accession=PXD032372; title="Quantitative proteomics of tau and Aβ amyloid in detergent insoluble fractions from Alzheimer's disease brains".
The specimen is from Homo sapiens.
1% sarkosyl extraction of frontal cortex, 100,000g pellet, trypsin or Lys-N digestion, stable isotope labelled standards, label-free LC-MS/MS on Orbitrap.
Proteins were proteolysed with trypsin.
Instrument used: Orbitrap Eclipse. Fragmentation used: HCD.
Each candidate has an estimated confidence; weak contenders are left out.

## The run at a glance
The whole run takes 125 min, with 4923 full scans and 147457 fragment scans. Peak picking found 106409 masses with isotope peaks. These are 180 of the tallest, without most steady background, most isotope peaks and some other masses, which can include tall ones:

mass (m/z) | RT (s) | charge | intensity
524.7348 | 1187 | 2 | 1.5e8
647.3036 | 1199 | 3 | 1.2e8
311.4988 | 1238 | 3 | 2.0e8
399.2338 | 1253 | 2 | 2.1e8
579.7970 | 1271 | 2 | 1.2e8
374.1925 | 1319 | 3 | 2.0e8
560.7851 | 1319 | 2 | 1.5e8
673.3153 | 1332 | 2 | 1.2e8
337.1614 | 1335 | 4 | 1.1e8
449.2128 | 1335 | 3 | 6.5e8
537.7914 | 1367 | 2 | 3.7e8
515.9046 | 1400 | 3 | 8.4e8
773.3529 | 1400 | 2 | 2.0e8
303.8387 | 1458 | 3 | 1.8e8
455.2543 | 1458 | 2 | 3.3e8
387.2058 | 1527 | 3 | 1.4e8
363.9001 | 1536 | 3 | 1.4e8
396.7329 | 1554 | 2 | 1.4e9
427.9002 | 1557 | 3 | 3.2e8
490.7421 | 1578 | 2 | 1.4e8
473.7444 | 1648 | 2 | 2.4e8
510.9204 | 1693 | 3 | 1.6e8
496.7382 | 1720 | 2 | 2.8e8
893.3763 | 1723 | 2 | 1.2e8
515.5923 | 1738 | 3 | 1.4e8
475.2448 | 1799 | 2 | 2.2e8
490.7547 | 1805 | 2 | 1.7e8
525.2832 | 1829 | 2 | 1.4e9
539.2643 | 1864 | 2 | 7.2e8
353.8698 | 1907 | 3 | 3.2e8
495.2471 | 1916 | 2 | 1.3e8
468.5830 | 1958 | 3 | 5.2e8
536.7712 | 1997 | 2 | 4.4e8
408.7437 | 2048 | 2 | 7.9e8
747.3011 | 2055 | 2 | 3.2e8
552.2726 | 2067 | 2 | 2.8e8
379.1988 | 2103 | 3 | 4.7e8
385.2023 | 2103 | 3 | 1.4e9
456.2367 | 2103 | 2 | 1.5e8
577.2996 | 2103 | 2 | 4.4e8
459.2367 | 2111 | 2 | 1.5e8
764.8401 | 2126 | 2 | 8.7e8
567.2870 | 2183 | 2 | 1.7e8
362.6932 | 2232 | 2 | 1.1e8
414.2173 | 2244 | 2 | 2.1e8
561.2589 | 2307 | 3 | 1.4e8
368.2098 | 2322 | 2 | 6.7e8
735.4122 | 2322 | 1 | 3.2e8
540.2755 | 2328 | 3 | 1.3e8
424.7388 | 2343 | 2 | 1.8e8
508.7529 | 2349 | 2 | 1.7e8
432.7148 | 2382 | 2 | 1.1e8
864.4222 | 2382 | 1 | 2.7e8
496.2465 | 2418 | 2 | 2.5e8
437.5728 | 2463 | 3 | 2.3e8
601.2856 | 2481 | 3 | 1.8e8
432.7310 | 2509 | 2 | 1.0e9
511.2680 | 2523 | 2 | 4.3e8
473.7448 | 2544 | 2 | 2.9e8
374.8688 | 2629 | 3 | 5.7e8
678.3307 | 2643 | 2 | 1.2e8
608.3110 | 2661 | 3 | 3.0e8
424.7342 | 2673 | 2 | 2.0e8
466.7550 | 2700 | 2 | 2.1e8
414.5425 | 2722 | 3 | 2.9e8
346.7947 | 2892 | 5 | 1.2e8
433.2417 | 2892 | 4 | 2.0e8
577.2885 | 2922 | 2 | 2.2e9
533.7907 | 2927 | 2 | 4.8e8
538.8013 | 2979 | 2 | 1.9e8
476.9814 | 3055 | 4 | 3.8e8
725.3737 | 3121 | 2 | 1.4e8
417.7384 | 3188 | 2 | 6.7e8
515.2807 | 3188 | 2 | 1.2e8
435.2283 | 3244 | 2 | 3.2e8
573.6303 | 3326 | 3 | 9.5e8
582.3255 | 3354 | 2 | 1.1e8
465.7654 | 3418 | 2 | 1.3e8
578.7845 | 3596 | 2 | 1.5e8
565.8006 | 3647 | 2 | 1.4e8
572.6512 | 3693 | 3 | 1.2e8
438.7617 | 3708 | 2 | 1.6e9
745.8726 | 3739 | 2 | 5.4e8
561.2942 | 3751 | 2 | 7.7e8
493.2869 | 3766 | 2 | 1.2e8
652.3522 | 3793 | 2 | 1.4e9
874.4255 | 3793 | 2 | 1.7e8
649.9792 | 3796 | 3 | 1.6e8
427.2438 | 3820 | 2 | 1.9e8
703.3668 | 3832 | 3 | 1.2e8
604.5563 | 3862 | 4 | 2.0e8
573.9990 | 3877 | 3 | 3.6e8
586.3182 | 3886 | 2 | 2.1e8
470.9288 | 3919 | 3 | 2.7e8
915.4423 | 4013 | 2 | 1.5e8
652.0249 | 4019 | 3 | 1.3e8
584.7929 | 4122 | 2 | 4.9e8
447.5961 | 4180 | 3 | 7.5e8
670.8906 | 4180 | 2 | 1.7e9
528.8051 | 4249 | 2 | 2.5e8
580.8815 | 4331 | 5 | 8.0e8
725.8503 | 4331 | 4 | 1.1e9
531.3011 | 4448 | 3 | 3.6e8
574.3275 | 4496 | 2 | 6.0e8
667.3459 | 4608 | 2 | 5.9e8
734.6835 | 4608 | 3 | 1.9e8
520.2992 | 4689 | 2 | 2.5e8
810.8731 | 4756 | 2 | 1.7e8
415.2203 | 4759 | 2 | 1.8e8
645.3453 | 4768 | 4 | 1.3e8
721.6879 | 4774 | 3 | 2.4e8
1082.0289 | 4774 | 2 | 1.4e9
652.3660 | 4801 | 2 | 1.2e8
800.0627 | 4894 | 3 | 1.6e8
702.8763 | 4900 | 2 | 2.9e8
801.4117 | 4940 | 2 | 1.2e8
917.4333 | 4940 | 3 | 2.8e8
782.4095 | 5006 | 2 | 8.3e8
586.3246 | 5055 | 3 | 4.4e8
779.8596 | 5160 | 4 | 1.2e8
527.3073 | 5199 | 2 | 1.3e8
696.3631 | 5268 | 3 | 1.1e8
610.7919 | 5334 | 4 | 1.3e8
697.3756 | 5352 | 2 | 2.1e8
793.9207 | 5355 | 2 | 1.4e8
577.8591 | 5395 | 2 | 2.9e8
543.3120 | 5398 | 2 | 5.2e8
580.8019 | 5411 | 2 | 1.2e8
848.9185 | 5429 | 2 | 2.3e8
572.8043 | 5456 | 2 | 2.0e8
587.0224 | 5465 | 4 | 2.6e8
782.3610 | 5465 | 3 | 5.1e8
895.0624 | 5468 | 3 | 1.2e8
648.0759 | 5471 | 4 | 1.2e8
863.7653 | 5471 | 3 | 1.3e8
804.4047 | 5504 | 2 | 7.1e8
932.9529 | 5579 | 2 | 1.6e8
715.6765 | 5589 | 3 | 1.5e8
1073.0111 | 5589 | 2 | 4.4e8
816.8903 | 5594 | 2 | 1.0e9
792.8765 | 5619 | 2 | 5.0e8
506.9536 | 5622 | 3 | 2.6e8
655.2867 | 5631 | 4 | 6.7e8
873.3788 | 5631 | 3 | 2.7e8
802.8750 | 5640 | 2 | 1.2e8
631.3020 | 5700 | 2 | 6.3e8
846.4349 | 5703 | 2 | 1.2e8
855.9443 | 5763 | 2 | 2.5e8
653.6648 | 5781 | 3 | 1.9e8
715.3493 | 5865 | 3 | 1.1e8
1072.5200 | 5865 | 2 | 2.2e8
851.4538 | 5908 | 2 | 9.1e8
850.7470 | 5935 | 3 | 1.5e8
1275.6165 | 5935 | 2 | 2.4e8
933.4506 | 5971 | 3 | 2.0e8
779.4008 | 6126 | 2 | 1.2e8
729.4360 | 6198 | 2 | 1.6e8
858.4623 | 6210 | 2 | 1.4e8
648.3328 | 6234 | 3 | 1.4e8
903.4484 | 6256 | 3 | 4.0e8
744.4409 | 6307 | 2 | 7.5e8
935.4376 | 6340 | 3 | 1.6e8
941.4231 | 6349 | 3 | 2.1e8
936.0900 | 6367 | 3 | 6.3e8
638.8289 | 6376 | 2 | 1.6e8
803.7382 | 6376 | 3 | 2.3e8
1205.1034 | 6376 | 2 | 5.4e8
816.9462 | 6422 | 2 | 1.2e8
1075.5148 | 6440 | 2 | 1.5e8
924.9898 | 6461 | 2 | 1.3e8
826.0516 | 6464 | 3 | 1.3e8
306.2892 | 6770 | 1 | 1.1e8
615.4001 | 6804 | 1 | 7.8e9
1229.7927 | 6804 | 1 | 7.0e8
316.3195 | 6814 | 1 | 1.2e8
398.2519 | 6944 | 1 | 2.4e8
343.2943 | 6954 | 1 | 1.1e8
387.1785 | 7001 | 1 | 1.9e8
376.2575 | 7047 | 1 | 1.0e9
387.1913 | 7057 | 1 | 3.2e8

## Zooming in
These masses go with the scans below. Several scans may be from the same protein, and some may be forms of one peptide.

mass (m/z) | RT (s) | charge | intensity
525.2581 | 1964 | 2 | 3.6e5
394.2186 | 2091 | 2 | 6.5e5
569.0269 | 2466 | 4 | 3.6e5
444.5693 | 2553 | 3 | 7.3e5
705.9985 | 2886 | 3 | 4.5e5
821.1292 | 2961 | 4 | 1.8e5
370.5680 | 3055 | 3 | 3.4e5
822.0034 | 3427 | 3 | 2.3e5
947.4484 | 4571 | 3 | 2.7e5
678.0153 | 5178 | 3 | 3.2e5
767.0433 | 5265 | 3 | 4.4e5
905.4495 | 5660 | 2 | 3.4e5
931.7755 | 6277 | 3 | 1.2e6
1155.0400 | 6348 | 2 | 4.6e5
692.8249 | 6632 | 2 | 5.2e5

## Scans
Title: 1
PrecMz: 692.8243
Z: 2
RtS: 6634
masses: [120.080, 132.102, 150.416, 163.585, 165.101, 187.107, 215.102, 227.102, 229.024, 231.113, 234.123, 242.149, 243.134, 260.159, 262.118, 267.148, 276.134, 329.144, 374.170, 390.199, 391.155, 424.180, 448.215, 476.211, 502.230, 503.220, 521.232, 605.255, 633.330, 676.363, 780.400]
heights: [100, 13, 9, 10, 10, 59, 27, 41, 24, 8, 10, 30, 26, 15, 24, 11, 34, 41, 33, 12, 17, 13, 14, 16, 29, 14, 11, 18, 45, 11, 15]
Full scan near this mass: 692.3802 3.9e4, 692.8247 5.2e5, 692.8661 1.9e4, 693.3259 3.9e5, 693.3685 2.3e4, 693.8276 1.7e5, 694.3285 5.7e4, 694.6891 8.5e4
Best hit: DVNFEFPEFQL
Reliability: 99%
Not ruled out: none in contention
From: Small ribosomal subunit protein eS7 (RPS7, P62081)
Peaks accounted for:
imm. F 120.080
a2 187.107
b3 329.144
internal PE 227.102
internal FQ 276.134
internal EFP 374.170
y2-H2O 242.149
internal PEFQ 502.230
b2 215.102
y2-NH3 243.134
internal NF 262.118
b5 605.255
b4 476.211
y2 260.159
a4 448.215
y1 132.102
y3-NH3 390.199
internal NF-CO 234.123

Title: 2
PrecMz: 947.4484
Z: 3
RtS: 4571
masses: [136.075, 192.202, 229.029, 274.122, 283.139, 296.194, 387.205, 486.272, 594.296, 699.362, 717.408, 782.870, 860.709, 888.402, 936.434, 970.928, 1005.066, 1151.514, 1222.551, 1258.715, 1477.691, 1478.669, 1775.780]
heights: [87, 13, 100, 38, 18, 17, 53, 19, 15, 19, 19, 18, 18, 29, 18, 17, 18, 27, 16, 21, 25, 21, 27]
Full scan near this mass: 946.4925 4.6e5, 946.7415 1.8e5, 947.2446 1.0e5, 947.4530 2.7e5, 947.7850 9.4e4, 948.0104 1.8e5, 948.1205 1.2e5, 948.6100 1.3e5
Best hit: LC(+57.02)LVLQSSYPNSPSAASQSYEC(+57.02)LHK via the M+1 peak
Reliability: 85%
Not ruled out: other (confidence 15%)
From: A-kinase anchor protein 6 (AKAP6, Q13023)
Peaks accounted for:
imm. Y 136.075
b3 387.205
b2 274.122
y16++ 888.402
y9 1151.514
y16 1775.780
y13 1477.691
b4 486.272
y14++ 782.870
y7 936.434
y10 1222.551

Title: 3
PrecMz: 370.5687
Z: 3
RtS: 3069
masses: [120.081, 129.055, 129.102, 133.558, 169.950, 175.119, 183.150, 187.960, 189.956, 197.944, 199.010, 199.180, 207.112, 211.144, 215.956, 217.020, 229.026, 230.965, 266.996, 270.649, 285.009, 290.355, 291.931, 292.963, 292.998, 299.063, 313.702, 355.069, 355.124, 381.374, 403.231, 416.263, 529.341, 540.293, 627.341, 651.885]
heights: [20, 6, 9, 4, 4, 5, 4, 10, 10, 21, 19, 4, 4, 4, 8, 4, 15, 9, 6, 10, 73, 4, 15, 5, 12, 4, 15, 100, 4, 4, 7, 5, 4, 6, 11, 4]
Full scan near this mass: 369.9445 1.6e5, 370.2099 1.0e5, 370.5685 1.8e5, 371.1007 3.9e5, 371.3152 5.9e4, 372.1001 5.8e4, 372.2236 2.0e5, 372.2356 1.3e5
Best hit: unidentified

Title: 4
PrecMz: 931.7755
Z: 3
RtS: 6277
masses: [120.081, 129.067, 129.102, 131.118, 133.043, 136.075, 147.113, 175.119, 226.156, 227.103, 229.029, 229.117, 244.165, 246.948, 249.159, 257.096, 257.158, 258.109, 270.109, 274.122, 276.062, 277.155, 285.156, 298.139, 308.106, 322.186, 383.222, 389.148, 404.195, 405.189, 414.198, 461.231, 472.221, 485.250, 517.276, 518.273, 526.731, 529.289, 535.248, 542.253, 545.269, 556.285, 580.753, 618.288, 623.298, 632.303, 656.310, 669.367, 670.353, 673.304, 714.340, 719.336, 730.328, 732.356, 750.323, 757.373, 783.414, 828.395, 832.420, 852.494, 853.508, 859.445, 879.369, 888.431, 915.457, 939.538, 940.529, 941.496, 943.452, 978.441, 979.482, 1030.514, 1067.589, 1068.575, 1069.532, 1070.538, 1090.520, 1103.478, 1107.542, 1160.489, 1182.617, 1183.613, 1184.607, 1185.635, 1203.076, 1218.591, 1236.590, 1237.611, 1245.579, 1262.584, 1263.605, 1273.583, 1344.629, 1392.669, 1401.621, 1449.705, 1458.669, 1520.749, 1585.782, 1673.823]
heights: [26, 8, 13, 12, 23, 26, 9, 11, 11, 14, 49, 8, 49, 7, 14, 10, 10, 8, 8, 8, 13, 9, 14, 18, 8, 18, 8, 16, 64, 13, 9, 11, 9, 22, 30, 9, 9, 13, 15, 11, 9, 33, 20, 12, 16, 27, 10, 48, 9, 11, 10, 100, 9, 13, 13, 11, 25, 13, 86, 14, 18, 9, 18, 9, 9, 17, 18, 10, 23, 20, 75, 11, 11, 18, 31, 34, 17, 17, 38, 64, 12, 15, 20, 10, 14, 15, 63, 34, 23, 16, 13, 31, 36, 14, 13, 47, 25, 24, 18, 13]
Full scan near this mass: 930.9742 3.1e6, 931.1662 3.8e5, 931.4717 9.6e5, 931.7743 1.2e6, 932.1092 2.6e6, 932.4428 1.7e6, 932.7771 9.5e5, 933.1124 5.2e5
Best hit: AIHYALNC(+57.02)C(+57.02)GLAGGVEQFISDIC(+57.02)PK
Reliability: 99%
Not ruled out: none in contention
From: CD9 antigen (CD9, P21926)
Peaks accounted for:
y6 719.336
y7 832.420
y8 979.482
y3 404.195
b10 1160.489
y10 1236.590
y2 244.165
b6 669.367
y13 1449.705
y9 1107.542
b12 1344.629
b5 556.285
b11 1273.583
y4 517.276
y5 632.303
imm. F 120.081
imm. Y 136.075
b7 783.414
b14 1458.669
y14 1520.749
a11 1245.579
imm. C(cam) 133.043
b8 943.452
b4 485.250
b10++ 580.753
b3 322.186
b9 1103.478
y9-NH3 1090.520
y10-H2O 1218.591
internal AGGV 285.156
y12 1392.669
y1-H2O 129.102
y16-NH3 1673.823
b13 1401.621
y2-H2O 226.156
internal GVEQ 414.198
b8++ 472.221
y9-H2O++ 545.269
y1 147.113
internal VE 229.117
internal EQ 258.109
Probably mixed in: IC(+57.02)DPGLTSFEPEALGNLVEGM(+15.99)DFHK, 3+, precursor 931.43. Ions: b2 274.122, b3 389.148, b6 656.310, y6 750.323, y7 879.369, y11 1262.584

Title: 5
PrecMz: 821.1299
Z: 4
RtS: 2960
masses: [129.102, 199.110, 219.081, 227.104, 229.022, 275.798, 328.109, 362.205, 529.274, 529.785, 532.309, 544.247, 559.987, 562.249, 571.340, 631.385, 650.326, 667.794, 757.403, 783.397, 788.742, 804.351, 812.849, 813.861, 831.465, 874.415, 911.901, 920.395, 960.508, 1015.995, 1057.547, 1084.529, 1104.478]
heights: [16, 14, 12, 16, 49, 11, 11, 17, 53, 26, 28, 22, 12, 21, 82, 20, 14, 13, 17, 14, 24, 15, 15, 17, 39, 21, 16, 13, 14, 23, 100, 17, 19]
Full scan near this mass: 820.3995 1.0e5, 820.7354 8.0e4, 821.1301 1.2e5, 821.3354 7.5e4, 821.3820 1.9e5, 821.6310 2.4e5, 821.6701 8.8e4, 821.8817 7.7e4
Best hit: QEENHGKLDVNSNC(+57.02)VNEEQPEAEVGISQK
Reliability: 60%
Not ruled out: other (confidence 40%)
From: Ankyrin repeat and MYND domain-containing protein 2 (ANKMY2, Q8IV38), if the peptide is right
Peaks accounted for:
y10 1057.547
y10++ 529.274
y8 831.465
y5 532.309
y6 631.385
b19-NH3++ 1104.478
y3 362.205
y1-H2O 129.102
b14-H2O++ 804.351
y9 960.508
b12-NH3++ 667.794

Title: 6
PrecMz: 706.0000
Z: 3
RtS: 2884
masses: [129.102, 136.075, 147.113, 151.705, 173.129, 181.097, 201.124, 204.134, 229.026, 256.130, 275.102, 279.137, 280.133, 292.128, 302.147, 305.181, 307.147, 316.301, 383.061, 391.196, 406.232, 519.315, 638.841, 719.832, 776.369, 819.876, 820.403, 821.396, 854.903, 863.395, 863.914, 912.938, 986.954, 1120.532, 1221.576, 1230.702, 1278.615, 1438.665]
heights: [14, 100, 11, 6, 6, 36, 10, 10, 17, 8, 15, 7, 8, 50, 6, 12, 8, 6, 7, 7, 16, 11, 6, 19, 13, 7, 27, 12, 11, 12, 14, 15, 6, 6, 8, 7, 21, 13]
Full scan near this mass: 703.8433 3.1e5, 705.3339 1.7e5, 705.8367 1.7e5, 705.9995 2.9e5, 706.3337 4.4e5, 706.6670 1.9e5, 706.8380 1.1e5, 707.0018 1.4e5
Best hit: YQVSSLC(+57.02)GTDNEDKITTGK
Reliability: 99%
Not ruled out: none in contention
From: Zinc finger MYM-type protein 2 (ZMYM2, Q9UBW7)
Peaks accounted for:
imm. Y 136.075
b2 292.128
y12 1278.615
y13++ 719.832
y4 406.232
b2-NH3 275.102
y17++ 912.938
y1-H2O 129.102
y14++ 776.369
y13 1438.665
y3 305.181
y16++ 863.395
y5 519.315
y1 147.113
y16-NH3++ 854.903
internal SL 201.124
y2 204.134
y11 1221.576
y15++ 819.876
b3 391.196
y10 1120.532
internal SL-CO 173.129

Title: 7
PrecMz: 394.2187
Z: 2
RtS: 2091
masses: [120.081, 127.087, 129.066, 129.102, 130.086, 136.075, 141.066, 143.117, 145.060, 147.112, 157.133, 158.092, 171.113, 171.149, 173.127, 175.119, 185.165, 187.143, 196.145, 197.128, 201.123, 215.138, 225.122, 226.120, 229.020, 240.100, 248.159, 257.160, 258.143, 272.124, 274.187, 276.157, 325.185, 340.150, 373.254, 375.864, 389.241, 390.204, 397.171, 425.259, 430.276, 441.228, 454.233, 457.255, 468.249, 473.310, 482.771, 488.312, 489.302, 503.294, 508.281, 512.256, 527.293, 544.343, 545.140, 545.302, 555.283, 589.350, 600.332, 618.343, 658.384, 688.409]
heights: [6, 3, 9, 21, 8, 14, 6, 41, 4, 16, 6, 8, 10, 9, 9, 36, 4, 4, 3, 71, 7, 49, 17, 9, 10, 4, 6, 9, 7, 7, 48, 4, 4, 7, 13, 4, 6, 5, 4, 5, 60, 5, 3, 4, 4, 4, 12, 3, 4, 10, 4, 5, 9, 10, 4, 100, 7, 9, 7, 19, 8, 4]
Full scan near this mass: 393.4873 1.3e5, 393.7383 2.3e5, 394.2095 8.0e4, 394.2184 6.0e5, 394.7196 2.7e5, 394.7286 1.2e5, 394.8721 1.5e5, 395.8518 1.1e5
Best hit: ELDGVVR
Reliability: 99%
Not ruled out: none in contention
From: Zinc finger MYM-type protein 2 (ZMYM2, Q9UBW7)
Peaks accounted for:
y5 545.302
y4 430.276
a2 215.138
y2 274.187
y1 175.119
b2-H2O 225.122
y3 373.254
y2-NH3 257.160
y5-H2O 527.293
y6 658.384
y1-NH3 158.092
b3-H2O 340.150
internal DGV 272.124
b4-H2O 397.171

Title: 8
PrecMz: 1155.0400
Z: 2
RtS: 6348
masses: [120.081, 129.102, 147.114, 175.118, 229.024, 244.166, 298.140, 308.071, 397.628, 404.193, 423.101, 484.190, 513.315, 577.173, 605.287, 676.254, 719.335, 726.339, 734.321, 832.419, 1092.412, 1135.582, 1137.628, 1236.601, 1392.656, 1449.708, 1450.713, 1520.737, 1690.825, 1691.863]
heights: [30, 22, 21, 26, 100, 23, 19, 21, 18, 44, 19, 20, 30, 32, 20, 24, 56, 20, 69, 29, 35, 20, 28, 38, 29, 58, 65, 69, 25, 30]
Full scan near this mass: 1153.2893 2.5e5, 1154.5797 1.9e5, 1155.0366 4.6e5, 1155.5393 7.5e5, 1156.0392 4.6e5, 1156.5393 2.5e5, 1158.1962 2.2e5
Against scan 4, this peptide measures about 484.24 Da lighter. Shared peaks include that scan's y2, y3, y6, y7, y10, y12, y13 and y14. Shifted by that mass: scan 4's b10 to 676.254 (b6 here).
Best hit: ALNC(+57.02)C(+57.02)GLAGGVEQFISDIC(+57.02)PK
Reliability: 99%
Not ruled out: none in contention
From: CD9 antigen (CD9, P21926)
Peaks accounted for:
y14 1520.737
y13 iso1 1450.713
y13 1449.708
y6 719.335
y3 404.193
y10 1236.601
imm. F 120.081
y12 1392.656
y7 832.419
y16 1690.825
b6 676.254
y2 244.166
y1-H2O 129.102
y1 147.114

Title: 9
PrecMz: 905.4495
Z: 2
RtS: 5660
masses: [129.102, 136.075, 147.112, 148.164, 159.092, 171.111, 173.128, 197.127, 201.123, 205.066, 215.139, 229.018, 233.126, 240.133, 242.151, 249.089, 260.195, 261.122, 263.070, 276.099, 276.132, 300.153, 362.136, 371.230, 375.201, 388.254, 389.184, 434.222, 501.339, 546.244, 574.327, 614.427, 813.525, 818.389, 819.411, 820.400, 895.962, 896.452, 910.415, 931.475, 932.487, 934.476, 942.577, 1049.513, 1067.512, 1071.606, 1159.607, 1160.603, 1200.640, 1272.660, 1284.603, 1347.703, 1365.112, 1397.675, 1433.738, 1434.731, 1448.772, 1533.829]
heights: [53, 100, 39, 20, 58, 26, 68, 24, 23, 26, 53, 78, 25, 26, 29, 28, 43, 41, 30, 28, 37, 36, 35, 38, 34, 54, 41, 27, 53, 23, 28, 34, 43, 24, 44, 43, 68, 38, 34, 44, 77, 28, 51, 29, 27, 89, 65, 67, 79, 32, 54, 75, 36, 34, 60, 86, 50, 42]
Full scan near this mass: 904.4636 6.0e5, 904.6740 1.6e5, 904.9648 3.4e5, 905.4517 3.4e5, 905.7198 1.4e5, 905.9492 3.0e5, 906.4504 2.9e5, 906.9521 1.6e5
Best hit: VDM(+15.99)TFEEEAQLLQLK
Reliability: 99%
Not ruled out: none in contention
From: Peptidyl-prolyl cis-trans isomerase FKBP8 (FKBP8, Q14318)
Peaks accounted for:
y9 1071.606
y10 1200.640
y11 1347.703
y3 388.254
y4 501.339
y1-H2O 129.102
y8 942.577
y12 1448.772
y2 260.195
y7 813.525
y1 147.112
y3-NH3 371.230
precursor-H2O++ 896.452
b3 362.136
y5 614.427

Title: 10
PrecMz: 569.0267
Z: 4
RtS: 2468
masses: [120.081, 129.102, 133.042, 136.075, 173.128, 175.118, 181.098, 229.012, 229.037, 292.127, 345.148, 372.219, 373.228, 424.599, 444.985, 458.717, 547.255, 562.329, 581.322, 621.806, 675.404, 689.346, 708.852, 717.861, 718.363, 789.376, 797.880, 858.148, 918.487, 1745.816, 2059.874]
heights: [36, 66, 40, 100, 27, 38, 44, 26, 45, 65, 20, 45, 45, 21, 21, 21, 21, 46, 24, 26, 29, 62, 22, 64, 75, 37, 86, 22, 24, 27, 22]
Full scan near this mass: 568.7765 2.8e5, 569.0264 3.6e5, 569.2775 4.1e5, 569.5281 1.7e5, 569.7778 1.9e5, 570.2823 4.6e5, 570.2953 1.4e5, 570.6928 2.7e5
Best hit: YQVSSLC(+57.02)GTDNEDKITTGKR via the M+1 peak
Reliability: 90%
Not ruled out: none in contention
From: Zinc finger MYM-type protein 2 (ZMYM2, Q9UBW7)
Peaks accounted for:
imm. Y 136.075
y14++ 797.880
y13++ iso1 718.363
b2 292.127
y13++ 717.861
y12++ 689.346
y5 562.329
imm. C(cam) 133.042
y1 175.118
y14-NH3++ 789.376
y6 675.404
y10++ 581.322
y13-H2O++ 708.852
b5-H2O 547.255

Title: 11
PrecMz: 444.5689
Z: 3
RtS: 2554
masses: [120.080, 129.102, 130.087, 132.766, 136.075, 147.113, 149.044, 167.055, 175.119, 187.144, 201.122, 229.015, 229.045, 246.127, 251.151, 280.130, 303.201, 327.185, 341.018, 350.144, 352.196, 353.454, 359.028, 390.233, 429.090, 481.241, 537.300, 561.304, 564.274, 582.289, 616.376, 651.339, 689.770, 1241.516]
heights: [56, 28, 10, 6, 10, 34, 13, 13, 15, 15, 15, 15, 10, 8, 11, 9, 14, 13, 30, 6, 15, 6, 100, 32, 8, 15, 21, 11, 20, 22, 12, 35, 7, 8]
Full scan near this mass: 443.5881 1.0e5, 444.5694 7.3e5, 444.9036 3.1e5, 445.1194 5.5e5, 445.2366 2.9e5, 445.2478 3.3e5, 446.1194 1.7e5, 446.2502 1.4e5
Best hit: TLHETVNFSGVK
Reliability: 99%
Not ruled out: none in contention
From: Zinc finger MYM-type protein 2 (ZMYM2, Q9UBW7)
Peaks accounted for:
imm. F 120.080
y6 651.339
y1 147.113
y4 390.233
y1-H2O 129.102
b5 582.289
y5 537.300
b5-H2O 564.274
b3 352.196
internal TV 201.122
b4 481.241
a2 187.144
y3 303.201
internal LH 251.151
y1-NH3 130.087

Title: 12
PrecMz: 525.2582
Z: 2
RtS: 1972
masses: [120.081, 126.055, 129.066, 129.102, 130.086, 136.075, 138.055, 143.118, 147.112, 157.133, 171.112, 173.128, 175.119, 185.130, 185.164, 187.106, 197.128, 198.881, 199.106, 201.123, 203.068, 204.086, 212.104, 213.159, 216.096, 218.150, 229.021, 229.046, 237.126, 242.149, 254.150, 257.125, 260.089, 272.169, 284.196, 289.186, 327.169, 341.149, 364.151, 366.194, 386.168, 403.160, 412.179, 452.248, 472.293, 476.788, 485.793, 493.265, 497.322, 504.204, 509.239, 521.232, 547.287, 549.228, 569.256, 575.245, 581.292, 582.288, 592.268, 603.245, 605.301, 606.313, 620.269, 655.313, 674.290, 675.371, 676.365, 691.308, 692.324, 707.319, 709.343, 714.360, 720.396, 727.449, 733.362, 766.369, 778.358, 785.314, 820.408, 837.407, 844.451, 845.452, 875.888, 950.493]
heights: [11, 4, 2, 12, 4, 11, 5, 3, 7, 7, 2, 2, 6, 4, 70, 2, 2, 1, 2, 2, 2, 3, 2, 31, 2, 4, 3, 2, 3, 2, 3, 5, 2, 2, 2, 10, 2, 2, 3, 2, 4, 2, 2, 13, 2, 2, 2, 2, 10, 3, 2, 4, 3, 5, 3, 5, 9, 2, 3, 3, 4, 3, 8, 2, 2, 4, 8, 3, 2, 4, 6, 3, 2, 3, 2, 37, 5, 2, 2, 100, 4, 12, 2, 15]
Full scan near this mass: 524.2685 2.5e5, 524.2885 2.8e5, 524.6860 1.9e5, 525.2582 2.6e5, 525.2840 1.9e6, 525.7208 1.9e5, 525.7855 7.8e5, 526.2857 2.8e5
Best hit: unknown
Part of the spectrum fits: VLAGQEYAAK, 2+, precursor 525.28. Ions: y1 147.112, b2 213.159, y2 218.150, b3 284.196, y3 289.186, y4 452.248, y5 581.292, y7 766.369, y8 837.407, y9 950.493

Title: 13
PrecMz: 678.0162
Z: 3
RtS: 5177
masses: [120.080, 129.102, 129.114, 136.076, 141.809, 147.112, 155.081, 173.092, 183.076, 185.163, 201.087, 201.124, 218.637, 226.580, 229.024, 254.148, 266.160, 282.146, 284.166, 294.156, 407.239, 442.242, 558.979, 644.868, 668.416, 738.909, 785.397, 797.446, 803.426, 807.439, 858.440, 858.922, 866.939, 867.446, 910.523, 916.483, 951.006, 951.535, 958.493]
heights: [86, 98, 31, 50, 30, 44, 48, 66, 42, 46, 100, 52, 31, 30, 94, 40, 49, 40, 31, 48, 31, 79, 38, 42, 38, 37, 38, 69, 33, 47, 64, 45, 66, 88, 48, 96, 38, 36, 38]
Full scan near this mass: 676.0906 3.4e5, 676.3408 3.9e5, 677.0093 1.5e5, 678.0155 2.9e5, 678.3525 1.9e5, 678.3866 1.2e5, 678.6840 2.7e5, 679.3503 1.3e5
Best hit: EAVEEEGHQLLELIASHK
Reliability: 99%
Not ruled out: none in contention
From: A-kinase anchor protein 6 (AKAP6, Q13023)
Peaks accounted for:
b2 201.087
y1-H2O 129.102
y16++ 916.483
y15++ iso1 867.446
y4 442.242
y7 797.446
y15++ 866.939
a2 173.092
y15-NH3++ 858.440
y2-H2O 266.160
y8 910.523
y1 147.112
b2-H2O 183.076
y11++ 644.868
b3-H2O 282.146
y6 668.416
y2 284.166

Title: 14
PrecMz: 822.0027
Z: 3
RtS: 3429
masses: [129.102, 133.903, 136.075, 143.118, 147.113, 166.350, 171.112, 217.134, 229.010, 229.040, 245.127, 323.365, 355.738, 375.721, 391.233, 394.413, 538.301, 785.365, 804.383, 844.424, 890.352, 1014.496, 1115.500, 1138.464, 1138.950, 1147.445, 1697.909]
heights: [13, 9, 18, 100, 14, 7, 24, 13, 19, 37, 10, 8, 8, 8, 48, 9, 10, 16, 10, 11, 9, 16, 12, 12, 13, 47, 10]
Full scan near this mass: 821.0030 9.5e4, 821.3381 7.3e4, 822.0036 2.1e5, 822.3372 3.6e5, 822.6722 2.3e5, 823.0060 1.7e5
Best hit: AVSGYQSHDDSSDNSEC(+57.02)SFPFK
Reliability: 90%
Not ruled out: none in contention
From: Zinc finger MYM-type protein 2 (ZMYM2, Q9UBW7)
Peaks accounted for:
a2 143.118
y3 391.233
b2 171.112
imm. Y 136.075
y6 785.365
y1 147.113
internal FP-CO 217.134
y1-H2O 129.102
internal FP 245.127
y4 538.301

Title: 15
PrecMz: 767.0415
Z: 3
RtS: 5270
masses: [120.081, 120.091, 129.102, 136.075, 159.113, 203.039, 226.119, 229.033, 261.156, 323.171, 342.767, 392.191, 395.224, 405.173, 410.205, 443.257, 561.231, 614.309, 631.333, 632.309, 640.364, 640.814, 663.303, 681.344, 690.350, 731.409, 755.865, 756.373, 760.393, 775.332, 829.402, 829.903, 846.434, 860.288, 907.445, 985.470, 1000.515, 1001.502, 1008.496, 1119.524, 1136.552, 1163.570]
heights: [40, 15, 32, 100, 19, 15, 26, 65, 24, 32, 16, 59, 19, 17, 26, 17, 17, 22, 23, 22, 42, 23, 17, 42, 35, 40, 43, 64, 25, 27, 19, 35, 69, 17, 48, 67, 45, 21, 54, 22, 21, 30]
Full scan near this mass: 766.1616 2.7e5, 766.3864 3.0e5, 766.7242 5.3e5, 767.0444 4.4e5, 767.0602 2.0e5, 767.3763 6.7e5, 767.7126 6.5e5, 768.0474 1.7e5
Best hit: KDNIFIDPGYQTFEQELNK
Reliability: 99%
Not ruled out: none in contention
From: Zinc finger MYM-type protein 2 (ZMYM2, Q9UBW7)
Peaks accounted for:
imm. Y 136.075
b7 846.434
y8 1008.496
y7 907.445
b9 1000.515
b6 731.409
imm. F 120.081
y1-H2O 129.102
b10 1163.570
b2-H2O 226.119
y6 760.393
y2 261.156
y5 631.333
y5-NH3 614.309
y9-NH3 1119.524
y9 1136.552
b7-NH3 829.402
internal FEQ 405.173

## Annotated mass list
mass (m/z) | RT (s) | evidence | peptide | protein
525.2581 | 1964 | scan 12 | unknown | -
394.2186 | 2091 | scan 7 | ELDGVVR | ZMYM2
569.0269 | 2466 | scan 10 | YQVSSLC(+57.02)GTDNEDKITTGKR via the M+1 peak | ZMYM2
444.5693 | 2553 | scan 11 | TLHETVNFSGVK | ZMYM2
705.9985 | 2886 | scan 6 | YQVSSLC(+57.02)GTDNEDKITTGK | ZMYM2
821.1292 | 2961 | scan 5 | QEENHGKLDVNSNC(+57.02)VNEEQPEAEVGISQK (uncertain) | ANKMY2, if the peptide is right
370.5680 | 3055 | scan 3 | unknown | -
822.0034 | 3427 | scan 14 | AVSGYQSHDDSSDNSEC(+57.02)SFPFK | ZMYM2
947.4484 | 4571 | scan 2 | LC(+57.02)LVLQSSYPNSPSAASQSYEC(+57.02)LHK via the M+1 peak | AKAP6
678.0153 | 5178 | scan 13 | EAVEEEGHQLLELIASHK | AKAP6
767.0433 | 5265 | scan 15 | KDNIFIDPGYQTFEQELNK | ZMYM2
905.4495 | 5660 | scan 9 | VDM(+15.99)TFEEEAQLLQLK | FKBP8
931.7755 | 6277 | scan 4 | AIHYALNC(+57.02)C(+57.02)GLAGGVEQFISDIC(+57.02)PK | CD9
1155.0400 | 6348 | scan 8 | ALNC(+57.02)C(+57.02)GLAGGVEQFISDIC(+57.02)PK | CD9
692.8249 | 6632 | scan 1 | DVNFEFPEFQL | RPS7

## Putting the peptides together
- Scans 2 and 13: 2 peptides of A-kinase anchor protein 6 (AKAP6, Q13023). These scans cover residues 437-461 and 837-854 of its 2319 residues.
- Scans 4 and 8: 2 peptides of CD9 antigen (CD9, P21926). These scans cover residues 145-169 of its 228 residues.
- Scans 6, 7, 10, 11, 14 and 15: 6 peptides of Zinc finger MYM-type protein 2 (ZMYM2, Q9UBW7). These scans cover residues 689-700, 741-747, 1050-1071, 1159-1177 and 1262-1281 of its 1377 residues.